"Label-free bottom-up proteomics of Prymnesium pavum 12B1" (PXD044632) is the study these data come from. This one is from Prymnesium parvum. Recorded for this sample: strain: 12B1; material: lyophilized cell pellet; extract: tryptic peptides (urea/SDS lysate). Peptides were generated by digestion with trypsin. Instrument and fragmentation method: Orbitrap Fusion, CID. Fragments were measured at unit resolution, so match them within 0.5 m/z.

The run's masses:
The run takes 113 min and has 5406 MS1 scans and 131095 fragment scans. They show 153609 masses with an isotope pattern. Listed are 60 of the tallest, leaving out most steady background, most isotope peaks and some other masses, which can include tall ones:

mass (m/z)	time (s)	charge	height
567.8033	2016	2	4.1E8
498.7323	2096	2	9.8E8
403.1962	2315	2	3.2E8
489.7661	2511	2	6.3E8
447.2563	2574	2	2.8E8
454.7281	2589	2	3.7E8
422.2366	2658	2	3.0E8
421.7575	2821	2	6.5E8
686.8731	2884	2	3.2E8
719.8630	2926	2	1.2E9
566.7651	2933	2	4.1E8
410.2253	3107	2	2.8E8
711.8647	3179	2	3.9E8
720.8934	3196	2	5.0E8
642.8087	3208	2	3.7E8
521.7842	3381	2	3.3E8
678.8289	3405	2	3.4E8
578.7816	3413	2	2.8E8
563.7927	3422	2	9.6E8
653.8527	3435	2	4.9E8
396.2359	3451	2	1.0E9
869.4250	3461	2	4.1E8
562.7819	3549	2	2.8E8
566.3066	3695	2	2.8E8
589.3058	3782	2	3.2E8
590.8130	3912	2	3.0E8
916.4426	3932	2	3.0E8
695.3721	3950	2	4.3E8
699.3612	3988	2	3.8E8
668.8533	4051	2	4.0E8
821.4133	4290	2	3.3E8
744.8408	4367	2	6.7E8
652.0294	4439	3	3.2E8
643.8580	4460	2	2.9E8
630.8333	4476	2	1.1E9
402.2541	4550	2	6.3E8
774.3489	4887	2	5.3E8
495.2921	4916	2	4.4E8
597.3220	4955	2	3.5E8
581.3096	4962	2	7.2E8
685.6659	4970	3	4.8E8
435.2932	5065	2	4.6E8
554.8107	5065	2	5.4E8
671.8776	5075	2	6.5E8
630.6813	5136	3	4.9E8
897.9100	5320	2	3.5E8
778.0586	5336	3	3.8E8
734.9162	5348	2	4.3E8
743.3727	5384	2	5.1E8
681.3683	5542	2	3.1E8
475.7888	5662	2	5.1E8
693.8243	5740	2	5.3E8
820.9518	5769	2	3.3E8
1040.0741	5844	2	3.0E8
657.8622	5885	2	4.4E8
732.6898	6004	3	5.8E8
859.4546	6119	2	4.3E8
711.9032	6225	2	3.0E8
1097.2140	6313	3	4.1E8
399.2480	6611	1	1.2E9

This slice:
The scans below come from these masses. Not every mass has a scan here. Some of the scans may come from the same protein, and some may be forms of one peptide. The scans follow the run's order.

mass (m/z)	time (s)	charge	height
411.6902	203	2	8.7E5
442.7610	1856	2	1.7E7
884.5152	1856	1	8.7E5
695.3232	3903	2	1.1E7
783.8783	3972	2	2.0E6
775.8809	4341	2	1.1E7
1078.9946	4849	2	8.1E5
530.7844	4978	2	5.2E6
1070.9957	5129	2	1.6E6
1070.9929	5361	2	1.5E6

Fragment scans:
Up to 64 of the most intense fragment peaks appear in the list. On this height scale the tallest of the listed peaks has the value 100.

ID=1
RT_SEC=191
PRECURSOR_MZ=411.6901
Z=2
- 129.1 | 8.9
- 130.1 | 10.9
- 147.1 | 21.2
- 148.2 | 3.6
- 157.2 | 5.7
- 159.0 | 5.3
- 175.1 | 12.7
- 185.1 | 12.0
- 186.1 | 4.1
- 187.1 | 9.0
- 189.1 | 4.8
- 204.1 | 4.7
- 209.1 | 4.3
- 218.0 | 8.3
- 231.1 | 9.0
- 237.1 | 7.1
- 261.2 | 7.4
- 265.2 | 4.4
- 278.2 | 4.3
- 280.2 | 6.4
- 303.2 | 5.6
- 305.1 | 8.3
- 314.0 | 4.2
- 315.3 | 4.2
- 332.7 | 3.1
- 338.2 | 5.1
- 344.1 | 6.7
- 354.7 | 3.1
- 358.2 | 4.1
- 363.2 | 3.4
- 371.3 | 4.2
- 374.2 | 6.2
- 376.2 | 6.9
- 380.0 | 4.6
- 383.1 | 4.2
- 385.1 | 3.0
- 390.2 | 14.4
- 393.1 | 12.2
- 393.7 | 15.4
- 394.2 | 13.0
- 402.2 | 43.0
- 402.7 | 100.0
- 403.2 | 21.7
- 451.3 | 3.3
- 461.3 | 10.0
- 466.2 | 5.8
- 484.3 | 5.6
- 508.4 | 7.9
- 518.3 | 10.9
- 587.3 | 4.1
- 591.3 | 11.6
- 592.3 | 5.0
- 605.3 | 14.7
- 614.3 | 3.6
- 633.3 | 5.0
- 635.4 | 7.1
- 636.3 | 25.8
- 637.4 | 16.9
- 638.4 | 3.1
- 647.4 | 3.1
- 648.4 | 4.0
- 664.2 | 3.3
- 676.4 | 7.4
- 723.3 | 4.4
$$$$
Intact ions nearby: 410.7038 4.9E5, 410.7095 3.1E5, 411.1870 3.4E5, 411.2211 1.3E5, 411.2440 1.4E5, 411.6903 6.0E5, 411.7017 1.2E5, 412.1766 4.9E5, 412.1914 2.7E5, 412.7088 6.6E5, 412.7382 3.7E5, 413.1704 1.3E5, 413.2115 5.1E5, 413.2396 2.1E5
Best match: C(+57.02)GSGSLGGK
Match probability: 95%
Other contenders: nothing close
Source protein: Pyruvate phosphate dikinase AMP/ATP-binding domain-containing protein (AB1Y20_016563, A0AB34IA73)
Ions assigned: y1 at 147.1, y2 at 204.1, y3 at 261.2, y4 at 374.2, y5 at 461.3, y5(2+) at 231.1, y6 at 518.3, y7 at 605.3, b2 at 218.0, b3 at 305.1, b8 at 676.4, y1-H2O at 129.1, y1-NH3 at 130.1, y2-NH3 at 187.1, y7-H2O at 587.3, b4-H2O at 344.1, precursor-H2O(2+) at 402.7

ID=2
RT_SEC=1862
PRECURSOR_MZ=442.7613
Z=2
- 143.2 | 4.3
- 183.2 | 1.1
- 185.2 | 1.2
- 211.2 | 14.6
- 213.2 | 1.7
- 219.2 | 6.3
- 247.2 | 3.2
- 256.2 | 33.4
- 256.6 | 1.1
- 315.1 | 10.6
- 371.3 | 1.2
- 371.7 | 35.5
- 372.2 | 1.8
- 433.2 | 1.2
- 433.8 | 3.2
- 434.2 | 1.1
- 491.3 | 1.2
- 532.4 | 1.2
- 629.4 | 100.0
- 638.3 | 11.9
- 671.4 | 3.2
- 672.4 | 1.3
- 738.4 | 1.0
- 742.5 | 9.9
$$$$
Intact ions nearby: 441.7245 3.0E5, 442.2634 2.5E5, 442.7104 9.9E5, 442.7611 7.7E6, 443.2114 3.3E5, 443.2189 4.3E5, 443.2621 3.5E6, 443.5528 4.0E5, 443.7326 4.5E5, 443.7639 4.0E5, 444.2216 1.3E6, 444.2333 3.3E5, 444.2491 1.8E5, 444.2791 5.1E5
Best match: AALPANVTK
Match probability: 99%
Other contenders: nothing close
Source protein: Pyruvate phosphate dikinase AMP/ATP-binding domain-containing protein (AB1Y20_016563, A0AB34IA73)
Ions assigned: y6 at 629.4, y6(2+) at 315.1, y7 at 742.5, y7(2+) at 371.7, b2 at 143.2, b3 at 256.2, precursor-H2O(2+) at 433.8

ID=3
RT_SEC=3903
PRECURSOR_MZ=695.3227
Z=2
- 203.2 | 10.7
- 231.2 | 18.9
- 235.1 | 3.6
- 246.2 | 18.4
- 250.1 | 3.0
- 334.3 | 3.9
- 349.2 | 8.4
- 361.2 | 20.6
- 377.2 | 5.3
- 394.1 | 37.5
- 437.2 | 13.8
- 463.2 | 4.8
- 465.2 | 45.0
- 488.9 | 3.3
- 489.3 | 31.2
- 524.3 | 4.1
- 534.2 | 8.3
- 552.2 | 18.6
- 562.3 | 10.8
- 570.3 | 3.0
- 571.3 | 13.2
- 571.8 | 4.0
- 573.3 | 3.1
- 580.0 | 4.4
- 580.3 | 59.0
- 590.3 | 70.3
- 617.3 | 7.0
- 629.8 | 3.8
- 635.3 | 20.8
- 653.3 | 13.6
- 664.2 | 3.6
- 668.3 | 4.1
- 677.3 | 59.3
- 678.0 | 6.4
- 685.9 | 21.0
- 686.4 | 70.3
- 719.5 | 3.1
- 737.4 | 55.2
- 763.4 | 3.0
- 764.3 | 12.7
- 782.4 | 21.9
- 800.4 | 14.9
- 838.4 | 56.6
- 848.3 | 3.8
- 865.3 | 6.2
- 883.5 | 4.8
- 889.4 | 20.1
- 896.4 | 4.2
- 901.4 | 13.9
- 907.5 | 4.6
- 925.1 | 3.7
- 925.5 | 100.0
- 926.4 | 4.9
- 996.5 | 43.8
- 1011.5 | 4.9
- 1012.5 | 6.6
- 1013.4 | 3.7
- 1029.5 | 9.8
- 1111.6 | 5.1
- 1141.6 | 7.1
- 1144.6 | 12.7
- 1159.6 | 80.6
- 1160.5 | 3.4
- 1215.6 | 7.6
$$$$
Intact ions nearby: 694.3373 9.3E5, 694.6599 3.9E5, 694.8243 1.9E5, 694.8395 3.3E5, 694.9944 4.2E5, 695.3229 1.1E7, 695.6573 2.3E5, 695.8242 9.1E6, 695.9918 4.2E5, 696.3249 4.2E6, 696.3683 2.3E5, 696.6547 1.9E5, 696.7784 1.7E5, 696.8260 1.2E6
Best match: MVYASTFTQDAR
Match probability: 99%
Other contenders: nothing close
Source protein: Pyruvate phosphate dikinase AMP/ATP-binding domain-containing protein (AB1Y20_016563, A0AB34IA73)
Ions assigned: y2 at 246.2, y3 at 361.2, y4 at 489.3, y5 at 590.3, y6 at 737.4, y7 at 838.4, y8 at 925.5, y8(2+) at 463.2, y9 at 996.5, y10 at 1159.6, y10(2+) at 580.3, y11(2+) at 629.8, b2 at 231.2, b3 at 394.1, b4 at 465.2, b5 at 552.2, b6 at 653.3, b7 at 800.4, b8 at 901.4, b9 at 1029.5, b10 at 1144.6, b11 at 1215.6, y5-NH3 at 573.3, y6-H2O at 719.5, y8-H2O at 907.5, y10-H2O at 1141.6, y10-H2O(2+) at 571.3, b3-NH3 at 377.2, b5-H2O at 534.2, b6-H2O at 635.3, b7-H2O at 782.4, b8-H2O at 883.5, b9-H2O at 1011.5, b9-NH3 at 1012.5, a2 at 203.2, a4 at 437.2, a5 at 524.3, precursor-H2O(2+) at 686.4, y8 isotope at 926.4, b9-NH3 isotope at 1013.4, y10 isotope at 1160.5

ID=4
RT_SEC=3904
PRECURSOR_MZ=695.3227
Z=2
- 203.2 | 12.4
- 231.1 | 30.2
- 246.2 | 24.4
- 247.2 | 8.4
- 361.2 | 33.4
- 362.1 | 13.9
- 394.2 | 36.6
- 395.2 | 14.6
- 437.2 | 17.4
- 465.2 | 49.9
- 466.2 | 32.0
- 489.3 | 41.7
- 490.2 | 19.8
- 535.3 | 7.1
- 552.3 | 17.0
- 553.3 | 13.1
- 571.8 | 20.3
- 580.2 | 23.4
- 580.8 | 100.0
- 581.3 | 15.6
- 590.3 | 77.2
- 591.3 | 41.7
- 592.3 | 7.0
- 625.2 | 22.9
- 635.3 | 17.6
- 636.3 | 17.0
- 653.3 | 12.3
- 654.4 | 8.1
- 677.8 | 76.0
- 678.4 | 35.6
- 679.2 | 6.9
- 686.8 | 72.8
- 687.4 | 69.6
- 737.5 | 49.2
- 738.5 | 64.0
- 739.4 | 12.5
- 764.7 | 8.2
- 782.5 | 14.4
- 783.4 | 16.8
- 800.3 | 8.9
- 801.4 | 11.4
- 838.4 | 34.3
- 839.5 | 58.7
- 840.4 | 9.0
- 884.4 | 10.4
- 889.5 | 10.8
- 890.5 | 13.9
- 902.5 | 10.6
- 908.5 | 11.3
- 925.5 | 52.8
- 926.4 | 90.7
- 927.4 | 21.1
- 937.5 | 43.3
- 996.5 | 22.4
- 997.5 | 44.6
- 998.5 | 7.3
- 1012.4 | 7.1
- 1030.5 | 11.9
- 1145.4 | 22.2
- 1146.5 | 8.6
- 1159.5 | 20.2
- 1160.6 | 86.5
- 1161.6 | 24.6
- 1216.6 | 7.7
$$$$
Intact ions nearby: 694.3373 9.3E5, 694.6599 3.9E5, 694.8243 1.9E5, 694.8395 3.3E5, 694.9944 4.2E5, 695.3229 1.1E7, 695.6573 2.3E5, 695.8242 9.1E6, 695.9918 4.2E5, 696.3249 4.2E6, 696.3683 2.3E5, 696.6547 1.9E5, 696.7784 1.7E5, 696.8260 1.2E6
Same precursor as scan 3 and at about the same time. Recurring here: scan 3's y4, y5, y6, y7, y8, y9, y10 and y10(2+).
Best match: MVYASTFTQDAR
Match probability: 99%
Other contenders: nothing close
Source protein: Pyruvate phosphate dikinase AMP/ATP-binding domain-containing protein (AB1Y20_016563, A0AB34IA73)
Ions assigned: y2 at 246.2, y3 at 361.2, y4 at 489.3, y5 at 590.3, y6 at 737.5, y7 at 838.4, y8 at 925.5, y9 at 996.5, y10 at 1159.5, y10(2+) at 580.2, b2 at 231.1, b3 at 394.2, b4 at 465.2, b5 at 552.3, b6 at 653.3, b7 at 800.3, b5-NH3 at 535.3, b6-H2O at 635.3, b7-H2O at 782.5, b9-NH3 at 1012.4, a2 at 203.2, a4 at 437.2, precursor-H2O(2+) at 686.8

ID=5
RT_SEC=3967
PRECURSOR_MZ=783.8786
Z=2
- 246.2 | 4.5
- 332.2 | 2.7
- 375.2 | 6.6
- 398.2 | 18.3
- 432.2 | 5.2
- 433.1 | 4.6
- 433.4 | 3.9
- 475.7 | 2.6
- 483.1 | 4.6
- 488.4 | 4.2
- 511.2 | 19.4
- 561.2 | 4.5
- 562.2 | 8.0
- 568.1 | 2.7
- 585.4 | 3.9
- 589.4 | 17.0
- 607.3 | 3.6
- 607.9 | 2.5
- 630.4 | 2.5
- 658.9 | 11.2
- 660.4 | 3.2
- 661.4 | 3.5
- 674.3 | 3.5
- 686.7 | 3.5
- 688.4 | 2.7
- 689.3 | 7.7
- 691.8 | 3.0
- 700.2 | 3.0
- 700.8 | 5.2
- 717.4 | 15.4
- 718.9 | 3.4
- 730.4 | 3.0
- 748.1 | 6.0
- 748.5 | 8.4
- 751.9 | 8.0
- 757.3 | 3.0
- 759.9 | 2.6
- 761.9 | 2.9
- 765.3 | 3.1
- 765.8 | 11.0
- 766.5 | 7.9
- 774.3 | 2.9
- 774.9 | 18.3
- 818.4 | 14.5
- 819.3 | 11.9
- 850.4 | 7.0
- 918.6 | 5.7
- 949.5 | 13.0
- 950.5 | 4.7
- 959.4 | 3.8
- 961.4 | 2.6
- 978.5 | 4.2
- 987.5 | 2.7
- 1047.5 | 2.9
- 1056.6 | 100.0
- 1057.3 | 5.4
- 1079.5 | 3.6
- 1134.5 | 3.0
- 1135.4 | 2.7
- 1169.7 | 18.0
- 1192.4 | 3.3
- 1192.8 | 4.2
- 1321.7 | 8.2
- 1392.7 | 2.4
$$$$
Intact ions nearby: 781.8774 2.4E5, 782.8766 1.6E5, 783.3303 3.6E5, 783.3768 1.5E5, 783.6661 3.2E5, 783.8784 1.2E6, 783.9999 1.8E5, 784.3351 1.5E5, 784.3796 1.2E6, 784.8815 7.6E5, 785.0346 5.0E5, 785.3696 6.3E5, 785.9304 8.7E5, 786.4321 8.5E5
Best match: SYM(+15.99)LPNQGATLEAR
Match probability: 99%
Other contenders: nothing close
Source protein: Pyruvate phosphate dikinase AMP/ATP-binding domain-containing protein (AB1Y20_016563, A0AB34IA73)
Ions assigned: y2 at 246.2, y3 at 375.2, y4 at 488.4, y5 at 589.4, y6 at 660.4, y7 at 717.4, y10 at 1056.6, y11 at 1169.7, y11(2+) at 585.4, y12(2+) at 658.9, b3 at 398.2, b4 at 511.2, b7 at 850.4, b9 at 978.5, b10 at 1079.5, b11 at 1192.8, b12 at 1321.7, b13 at 1392.7, b9-NH3 at 961.4, precursor-H2O(2+) at 774.9

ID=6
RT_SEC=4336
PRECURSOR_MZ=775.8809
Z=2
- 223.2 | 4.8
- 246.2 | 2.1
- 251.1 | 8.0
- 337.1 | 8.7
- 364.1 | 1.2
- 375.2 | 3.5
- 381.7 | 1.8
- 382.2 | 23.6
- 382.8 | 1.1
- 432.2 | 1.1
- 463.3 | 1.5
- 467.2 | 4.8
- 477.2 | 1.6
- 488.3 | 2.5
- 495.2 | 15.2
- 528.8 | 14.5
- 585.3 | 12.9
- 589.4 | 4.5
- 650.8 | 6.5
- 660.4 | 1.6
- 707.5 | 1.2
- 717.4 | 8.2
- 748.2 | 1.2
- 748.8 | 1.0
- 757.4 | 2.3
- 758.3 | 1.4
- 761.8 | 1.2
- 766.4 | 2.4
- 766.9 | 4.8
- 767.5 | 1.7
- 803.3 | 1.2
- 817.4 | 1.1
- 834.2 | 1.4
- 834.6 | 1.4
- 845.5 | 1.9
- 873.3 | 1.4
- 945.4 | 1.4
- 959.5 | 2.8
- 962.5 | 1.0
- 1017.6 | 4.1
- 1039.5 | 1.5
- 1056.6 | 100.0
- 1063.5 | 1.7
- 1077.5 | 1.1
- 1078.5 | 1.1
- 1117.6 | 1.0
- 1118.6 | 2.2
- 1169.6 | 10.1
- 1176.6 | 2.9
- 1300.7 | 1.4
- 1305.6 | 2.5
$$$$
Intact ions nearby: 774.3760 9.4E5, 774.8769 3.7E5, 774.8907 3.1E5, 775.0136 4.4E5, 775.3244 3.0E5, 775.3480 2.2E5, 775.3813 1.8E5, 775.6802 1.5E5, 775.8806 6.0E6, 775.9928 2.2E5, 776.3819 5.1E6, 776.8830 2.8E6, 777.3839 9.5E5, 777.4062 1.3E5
Relative to scan 5, the neutral mass is about 16.00 Da lighter. Recurring here: scan 5's y2, y3, y4, y5, y7, y10, y11 and y11(2+). Shifted by that mass: that scan's b3 to 382.2, b4 to 495.2, b10 to 1063.5, b11 to 1176.6, b12 to 1305.6.
Best match: SYMLPNQGATLEAR
Match probability: 99%
Other contenders: nothing close
Source protein: Pyruvate phosphate dikinase AMP/ATP-binding domain-containing protein (AB1Y20_016563, A0AB34IA73)
Ions assigned: y2 at 246.2, y3 at 375.2, y4 at 488.3, y5 at 589.4, y7 at 717.4, y9 at 959.5, y10 at 1056.6, y10(2+) at 528.8, y11 at 1169.6, y11(2+) at 585.3, y12(2+) at 650.8, b2 at 251.1, b3 at 382.2, b4 at 495.2, b10 at 1063.5, b11 at 1176.6, b12 at 1305.6, a2 at 223.2, a4 at 467.2, precursor-H2O(2+) at 766.9

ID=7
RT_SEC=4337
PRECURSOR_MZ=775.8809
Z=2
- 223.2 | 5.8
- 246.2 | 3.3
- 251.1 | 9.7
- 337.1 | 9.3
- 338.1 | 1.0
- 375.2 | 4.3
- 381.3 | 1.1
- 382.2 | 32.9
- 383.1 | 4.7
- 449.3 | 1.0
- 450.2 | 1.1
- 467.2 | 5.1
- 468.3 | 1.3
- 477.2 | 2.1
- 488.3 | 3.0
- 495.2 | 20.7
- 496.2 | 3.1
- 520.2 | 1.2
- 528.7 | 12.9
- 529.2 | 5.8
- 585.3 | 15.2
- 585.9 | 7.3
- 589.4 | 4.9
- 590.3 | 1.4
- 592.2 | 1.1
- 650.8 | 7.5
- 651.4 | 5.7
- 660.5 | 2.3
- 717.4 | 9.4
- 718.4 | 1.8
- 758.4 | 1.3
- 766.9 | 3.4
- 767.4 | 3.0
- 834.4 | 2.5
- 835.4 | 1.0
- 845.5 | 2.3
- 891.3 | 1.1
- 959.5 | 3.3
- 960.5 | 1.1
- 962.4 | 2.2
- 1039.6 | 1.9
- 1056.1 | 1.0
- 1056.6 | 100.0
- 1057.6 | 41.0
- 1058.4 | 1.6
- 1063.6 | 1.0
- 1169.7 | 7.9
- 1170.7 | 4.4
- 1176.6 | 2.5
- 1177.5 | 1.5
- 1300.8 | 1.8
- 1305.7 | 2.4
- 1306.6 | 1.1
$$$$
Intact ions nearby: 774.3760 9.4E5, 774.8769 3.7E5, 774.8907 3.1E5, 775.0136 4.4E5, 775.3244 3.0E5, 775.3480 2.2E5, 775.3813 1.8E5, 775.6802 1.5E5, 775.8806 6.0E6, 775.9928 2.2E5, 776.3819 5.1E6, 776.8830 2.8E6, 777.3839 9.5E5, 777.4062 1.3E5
The same precursor as scan 6 and at about the same time. The peaks in common include that scan's y5, y7, y9, y10, y10(2+), y11, y11(2+) and y12(2+).
Best match: SYMLPNQGATLEAR
Match probability: 99%
Other contenders: nothing close
Source protein: Pyruvate phosphate dikinase AMP/ATP-binding domain-containing protein (AB1Y20_016563, A0AB34IA73)
Ions assigned: y2 at 246.2, y3 at 375.2, y4 at 488.3, y5 at 589.4, y6 at 660.5, y7 at 717.4, y8 at 845.5, y9 at 959.5, y10 at 1056.6, y10(2+) at 528.7, y11 at 1169.7, y11(2+) at 585.3, y12(2+) at 650.8, b2 at 251.1, b3 at 382.2, b4 at 495.2, b7 at 834.4, b9 at 962.4, b11 at 1176.6, b12 at 1305.7, b4-H2O at 477.2, a2 at 223.2, a4 at 467.2, precursor-H2O(2+) at 766.9, b3 isotope at 383.1, b4 isotope at 496.2, y5 isotope at 590.3, y7 isotope at 718.4, b7 isotope at 835.4, y9 isotope at 960.5, y10 isotope at 1057.6, y11 isotope at 1170.7, b11 isotope at 1177.5, b12 isotope at 1306.6

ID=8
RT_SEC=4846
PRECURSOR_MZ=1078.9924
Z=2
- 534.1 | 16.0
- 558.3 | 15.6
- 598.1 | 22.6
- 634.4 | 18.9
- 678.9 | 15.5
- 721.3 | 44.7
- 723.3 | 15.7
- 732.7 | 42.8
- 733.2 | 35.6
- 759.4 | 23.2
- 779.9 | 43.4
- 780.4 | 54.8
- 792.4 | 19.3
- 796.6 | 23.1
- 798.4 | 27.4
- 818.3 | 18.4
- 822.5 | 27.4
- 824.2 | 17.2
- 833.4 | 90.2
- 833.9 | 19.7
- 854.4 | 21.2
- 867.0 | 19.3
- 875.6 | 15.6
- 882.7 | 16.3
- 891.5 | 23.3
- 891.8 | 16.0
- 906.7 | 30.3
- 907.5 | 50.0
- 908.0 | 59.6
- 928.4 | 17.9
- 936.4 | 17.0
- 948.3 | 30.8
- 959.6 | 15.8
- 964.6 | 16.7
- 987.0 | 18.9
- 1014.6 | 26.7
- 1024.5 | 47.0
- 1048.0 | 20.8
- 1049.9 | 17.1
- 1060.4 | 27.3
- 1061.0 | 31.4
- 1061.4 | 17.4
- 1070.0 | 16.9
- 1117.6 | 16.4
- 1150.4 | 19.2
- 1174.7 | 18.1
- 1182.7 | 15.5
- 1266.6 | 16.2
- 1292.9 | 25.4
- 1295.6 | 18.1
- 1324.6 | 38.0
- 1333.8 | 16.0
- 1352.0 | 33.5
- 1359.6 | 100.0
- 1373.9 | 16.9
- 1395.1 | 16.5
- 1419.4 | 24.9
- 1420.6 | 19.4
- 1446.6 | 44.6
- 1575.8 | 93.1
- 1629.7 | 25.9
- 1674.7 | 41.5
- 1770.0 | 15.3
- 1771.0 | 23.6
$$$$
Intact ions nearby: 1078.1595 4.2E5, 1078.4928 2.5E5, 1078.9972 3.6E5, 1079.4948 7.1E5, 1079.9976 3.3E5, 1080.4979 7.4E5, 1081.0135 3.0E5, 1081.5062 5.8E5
Best match: M(+15.99)TSFVESPENADPTTLM(+15.99)VR
Match probability: 90%
Other contenders: nothing close
Source protein: Pyruvate phosphate dikinase AMP/ATP-binding domain-containing protein (AB1Y20_016563, A0AB34IA73)
Ions assigned: y4 at 534.1, y7 at 833.4, y8 at 948.3, y12 at 1359.6, y13 at 1446.6, y14 at 1575.8, y15 at 1674.7, b7 at 798.4, b9 at 1024.5, b12 at 1324.6, precursor-H2O(2+) at 1070.0

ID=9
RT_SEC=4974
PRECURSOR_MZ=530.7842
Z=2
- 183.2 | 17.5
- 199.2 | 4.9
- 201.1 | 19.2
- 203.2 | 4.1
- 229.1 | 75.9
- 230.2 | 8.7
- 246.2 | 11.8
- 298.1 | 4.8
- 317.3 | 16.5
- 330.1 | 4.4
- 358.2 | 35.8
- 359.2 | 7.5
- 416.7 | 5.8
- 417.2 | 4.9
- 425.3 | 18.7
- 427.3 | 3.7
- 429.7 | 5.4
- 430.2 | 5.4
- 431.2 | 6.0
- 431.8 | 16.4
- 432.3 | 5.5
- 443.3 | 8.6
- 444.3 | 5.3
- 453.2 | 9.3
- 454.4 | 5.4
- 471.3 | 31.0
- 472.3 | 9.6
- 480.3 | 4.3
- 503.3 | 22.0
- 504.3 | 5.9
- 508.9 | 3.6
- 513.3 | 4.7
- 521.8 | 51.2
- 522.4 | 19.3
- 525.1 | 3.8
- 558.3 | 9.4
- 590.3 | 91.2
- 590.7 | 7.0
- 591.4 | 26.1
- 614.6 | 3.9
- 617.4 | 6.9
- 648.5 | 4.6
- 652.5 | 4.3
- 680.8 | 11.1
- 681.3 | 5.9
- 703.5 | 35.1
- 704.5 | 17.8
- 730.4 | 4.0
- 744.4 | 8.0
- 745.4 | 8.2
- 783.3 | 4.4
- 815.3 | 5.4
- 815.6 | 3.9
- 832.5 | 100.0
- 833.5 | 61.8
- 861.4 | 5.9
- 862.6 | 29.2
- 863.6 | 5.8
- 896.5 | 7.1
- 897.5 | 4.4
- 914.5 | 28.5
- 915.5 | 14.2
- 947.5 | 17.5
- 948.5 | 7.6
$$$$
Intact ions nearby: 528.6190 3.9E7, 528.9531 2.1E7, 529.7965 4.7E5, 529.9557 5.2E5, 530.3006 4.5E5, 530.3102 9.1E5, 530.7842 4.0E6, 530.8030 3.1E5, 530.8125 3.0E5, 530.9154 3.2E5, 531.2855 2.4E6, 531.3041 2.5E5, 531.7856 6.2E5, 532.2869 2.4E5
Best match: LDELSWAVK
Match probability: 99%
Other contenders: nothing close
Source protein: Pyruvate phosphate dikinase AMP/ATP-binding domain-containing protein (AB1Y20_016563, A0AB34IA73)
Ions assigned: y2 at 246.2, y3 at 317.3, y4 at 503.3, y5 at 590.3, y6 at 703.5, y7 at 832.5, y8 at 947.5, b2 at 229.1, b3 at 358.2, b4 at 471.3, b5 at 558.3, b6 at 744.4, b8 at 914.5, b8-H2O at 896.5, a2 at 201.1, a3 at 330.1, a4 at 443.3, precursor-H2O(2+) at 521.8, b3 isotope at 359.2, b4 isotope at 472.3, y4 isotope at 504.3, y6 isotope at 704.5, y7 isotope at 833.5, b8-H2O isotope at 897.5, b8 isotope at 915.5, y8 isotope at 948.5

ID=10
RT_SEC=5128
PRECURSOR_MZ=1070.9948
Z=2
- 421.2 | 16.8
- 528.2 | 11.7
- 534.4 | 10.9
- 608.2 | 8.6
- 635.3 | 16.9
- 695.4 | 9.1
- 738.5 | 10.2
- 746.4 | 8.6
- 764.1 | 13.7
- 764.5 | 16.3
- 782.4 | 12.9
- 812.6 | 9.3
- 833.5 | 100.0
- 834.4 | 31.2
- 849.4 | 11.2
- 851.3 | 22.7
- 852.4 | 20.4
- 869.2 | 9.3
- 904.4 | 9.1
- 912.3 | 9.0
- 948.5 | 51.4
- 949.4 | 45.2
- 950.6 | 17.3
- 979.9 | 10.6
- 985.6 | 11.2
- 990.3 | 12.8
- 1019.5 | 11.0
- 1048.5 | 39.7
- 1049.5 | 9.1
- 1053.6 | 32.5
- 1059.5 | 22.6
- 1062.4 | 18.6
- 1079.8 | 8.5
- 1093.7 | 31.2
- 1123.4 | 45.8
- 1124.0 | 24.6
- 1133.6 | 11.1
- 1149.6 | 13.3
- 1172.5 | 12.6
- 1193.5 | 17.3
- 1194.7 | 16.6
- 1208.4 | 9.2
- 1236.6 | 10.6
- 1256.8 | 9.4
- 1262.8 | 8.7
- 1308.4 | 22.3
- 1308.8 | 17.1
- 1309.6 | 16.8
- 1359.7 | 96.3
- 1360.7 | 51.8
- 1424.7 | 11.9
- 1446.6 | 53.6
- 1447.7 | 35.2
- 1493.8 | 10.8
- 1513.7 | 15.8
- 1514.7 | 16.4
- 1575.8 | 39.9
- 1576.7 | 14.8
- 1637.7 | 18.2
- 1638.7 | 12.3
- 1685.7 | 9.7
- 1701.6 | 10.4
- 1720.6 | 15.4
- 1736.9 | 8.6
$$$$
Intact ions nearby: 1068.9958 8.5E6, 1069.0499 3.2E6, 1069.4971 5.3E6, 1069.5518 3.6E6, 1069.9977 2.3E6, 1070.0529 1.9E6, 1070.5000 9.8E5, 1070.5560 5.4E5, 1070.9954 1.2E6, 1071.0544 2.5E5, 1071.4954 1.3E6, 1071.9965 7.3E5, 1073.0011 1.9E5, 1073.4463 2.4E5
Compared with scan 8, this peptide measures about 16.00 Da lighter. Shared peaks include that scan's y4, y7, y8, y12, y13 and y14. Shifted by that mass: that scan's b7 to 782.4, b12 to 1308.4.
Best match: MTSFVESPENADPTTLM(+15.99)VR
Match probability: 99%
Other contenders: nothing close
Source protein: Pyruvate phosphate dikinase AMP/ATP-binding domain-containing protein (AB1Y20_016563, A0AB34IA73)
Ions assigned: y3 at 421.2, y4 at 534.4, y5 at 635.3, y7 at 833.5, y8 at 948.5, y9 at 1019.5, y10 at 1133.6, y12 at 1359.7, y13 at 1446.6, y14 at 1575.8, b6 at 695.4, b7 at 782.4, b11 at 1193.5, b12 at 1308.4, b16 at 1720.6, a8 at 851.3, y7 isotope at 834.4, y12 isotope at 1360.7, y13 isotope at 1447.7, y14 isotope at 1576.7

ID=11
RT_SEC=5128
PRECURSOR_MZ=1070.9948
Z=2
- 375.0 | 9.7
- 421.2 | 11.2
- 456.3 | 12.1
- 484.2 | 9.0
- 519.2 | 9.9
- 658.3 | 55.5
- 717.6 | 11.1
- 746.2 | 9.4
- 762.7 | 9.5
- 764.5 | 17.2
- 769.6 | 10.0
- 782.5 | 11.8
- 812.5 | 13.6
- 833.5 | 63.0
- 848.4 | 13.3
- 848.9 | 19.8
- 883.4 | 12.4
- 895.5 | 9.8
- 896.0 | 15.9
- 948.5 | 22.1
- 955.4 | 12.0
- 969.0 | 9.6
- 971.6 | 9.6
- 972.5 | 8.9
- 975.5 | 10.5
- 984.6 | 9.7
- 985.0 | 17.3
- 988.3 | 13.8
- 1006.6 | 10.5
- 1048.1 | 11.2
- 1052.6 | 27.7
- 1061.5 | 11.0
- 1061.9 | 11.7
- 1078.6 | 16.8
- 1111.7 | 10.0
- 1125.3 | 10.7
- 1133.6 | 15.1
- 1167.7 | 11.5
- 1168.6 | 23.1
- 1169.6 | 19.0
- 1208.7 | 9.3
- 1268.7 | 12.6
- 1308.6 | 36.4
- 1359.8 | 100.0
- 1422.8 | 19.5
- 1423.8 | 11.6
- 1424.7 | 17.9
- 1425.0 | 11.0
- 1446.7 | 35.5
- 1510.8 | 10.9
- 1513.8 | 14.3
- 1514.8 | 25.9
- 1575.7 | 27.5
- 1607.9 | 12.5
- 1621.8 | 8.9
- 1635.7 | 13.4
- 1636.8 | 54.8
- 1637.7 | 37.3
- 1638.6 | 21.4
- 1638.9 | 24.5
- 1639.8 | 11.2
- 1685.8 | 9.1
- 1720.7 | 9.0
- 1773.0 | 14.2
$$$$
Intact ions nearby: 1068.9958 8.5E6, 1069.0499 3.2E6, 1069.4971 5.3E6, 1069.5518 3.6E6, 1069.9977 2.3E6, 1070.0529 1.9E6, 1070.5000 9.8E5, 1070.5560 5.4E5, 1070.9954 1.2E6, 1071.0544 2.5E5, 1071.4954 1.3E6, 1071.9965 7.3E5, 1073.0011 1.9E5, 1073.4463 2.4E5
The same precursor as scan 10 and at about the same time. Recurring here: scan 10's b12, y3, y7, y8, y10, y12, y13 and y14.
Best match: MTSFVESPENADPTTLM(+15.99)VR
Match probability: 99%
Other contenders: nothing close
Source protein: Pyruvate phosphate dikinase AMP/ATP-binding domain-containing protein (AB1Y20_016563, A0AB34IA73)
Ions assigned: y3 at 421.2, y7 at 833.5, y8 at 948.5, y10 at 1133.6, y12 at 1359.8, y13 at 1446.7, y14 at 1575.7, b7 at 782.5, b12 at 1308.6, precursor-H2O(2+) at 1061.9

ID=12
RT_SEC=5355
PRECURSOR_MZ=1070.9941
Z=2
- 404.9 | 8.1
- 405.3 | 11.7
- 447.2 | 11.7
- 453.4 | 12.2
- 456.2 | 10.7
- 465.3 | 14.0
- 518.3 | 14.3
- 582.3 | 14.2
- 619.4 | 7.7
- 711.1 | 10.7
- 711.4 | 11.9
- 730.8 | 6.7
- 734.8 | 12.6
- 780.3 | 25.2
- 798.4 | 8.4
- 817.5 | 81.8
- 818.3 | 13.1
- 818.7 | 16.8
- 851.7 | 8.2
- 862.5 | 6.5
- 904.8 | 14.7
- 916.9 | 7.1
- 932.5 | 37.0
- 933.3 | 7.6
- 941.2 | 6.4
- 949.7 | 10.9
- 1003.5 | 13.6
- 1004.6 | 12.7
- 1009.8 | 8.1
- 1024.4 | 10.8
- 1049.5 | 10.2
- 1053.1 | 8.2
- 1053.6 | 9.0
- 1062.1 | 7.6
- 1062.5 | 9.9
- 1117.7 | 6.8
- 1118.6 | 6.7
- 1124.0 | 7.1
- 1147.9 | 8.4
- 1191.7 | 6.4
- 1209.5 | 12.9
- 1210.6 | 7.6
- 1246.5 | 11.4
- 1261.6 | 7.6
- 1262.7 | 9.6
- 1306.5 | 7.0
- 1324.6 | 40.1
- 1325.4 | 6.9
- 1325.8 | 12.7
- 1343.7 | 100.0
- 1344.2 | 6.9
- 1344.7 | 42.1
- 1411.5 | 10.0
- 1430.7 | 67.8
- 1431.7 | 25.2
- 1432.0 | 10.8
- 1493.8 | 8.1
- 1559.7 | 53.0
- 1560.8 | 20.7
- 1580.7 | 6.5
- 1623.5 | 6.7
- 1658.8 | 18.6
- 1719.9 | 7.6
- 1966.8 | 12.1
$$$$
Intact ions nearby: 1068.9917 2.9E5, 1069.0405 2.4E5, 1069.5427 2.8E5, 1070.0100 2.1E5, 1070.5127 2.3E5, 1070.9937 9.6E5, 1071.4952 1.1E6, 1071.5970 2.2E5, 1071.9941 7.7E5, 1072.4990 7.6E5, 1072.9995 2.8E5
Against scan 8, the neutral mass is about 16.00 Da lighter. The peaks in common include scan 8's b7, b9 and b12. Moved by the same mass: that scan's y4 to 518.3, y7 to 817.5, y8 to 932.5, y12 to 1343.7, y13 to 1430.7.
Best match: M(+15.99)TSFVESPENADPTTLMVR
Match probability: 99%
Other contenders: nothing close
Source protein: Pyruvate phosphate dikinase AMP/ATP-binding domain-containing protein (AB1Y20_016563, A0AB34IA73)
Ions assigned: y3 at 405.3, y4 at 518.3, y5 at 619.4, y7 at 817.5, y8 at 932.5, y9 at 1003.5, y10 at 1117.7, y11 at 1246.5, y12 at 1343.7, y13 at 1430.7, y14 at 1559.7, y15 at 1658.8, b5 at 582.3, b6 at 711.4, b7 at 798.4, b9 at 1024.4, b11 at 1209.5, b12 at 1324.6, b18 at 1966.8, b4-H2O at 465.3, b11-H2O at 1191.7, b12-H2O at 1306.5, b16-NH3 at 1719.9, b7-H2O or y14(2+) at 780.3, precursor-H2O(2+) at 1062.1, y8 isotope at 933.3, b11 isotope at 1210.6, b12 isotope at 1325.4, y13 isotope at 1431.7, y14 isotope at 1560.8

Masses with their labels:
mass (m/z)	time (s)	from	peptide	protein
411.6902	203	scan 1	C(+57.02)GSGSLGGK	Pyruvate phosphate dikinase AMP/ATP-binding domain-containing protein (A0AB34IA73)
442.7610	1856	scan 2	AALPANVTK	Pyruvate phosphate dikinase AMP/ATP-binding domain-containing protein (A0AB34IA73)
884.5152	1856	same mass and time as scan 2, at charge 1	AALPANVTK	Pyruvate phosphate dikinase AMP/ATP-binding domain-containing protein (A0AB34IA73)
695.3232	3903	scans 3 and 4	MVYASTFTQDAR	Pyruvate phosphate dikinase AMP/ATP-binding domain-containing protein (A0AB34IA73)
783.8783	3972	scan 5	SYM(+15.99)LPNQGATLEAR	Pyruvate phosphate dikinase AMP/ATP-binding domain-containing protein (A0AB34IA73)
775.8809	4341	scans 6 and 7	SYMLPNQGATLEAR	Pyruvate phosphate dikinase AMP/ATP-binding domain-containing protein (A0AB34IA73)
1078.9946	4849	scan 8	M(+15.99)TSFVESPENADPTTLM(+15.99)VR	Pyruvate phosphate dikinase AMP/ATP-binding domain-containing protein (A0AB34IA73)
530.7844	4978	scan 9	LDELSWAVK	Pyruvate phosphate dikinase AMP/ATP-binding domain-containing protein (A0AB34IA73)
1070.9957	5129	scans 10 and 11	MTSFVESPENADPTTLM(+15.99)VR	Pyruvate phosphate dikinase AMP/ATP-binding domain-containing protein (A0AB34IA73)
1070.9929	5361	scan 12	M(+15.99)TSFVESPENADPTTLMVR	Pyruvate phosphate dikinase AMP/ATP-binding domain-containing protein (A0AB34IA73)

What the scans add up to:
- Scans 1, 2, 3, 4, 5, 6, 7, 8, 9, 10, 11 and 12: 6 peptides of Pyruvate phosphate dikinase AMP/ATP-binding domain-containing protein (AB1Y20_016563, A0AB34IA73). These scans cover residues 496-523, 590-598 and 633-667 of its 1113 residues.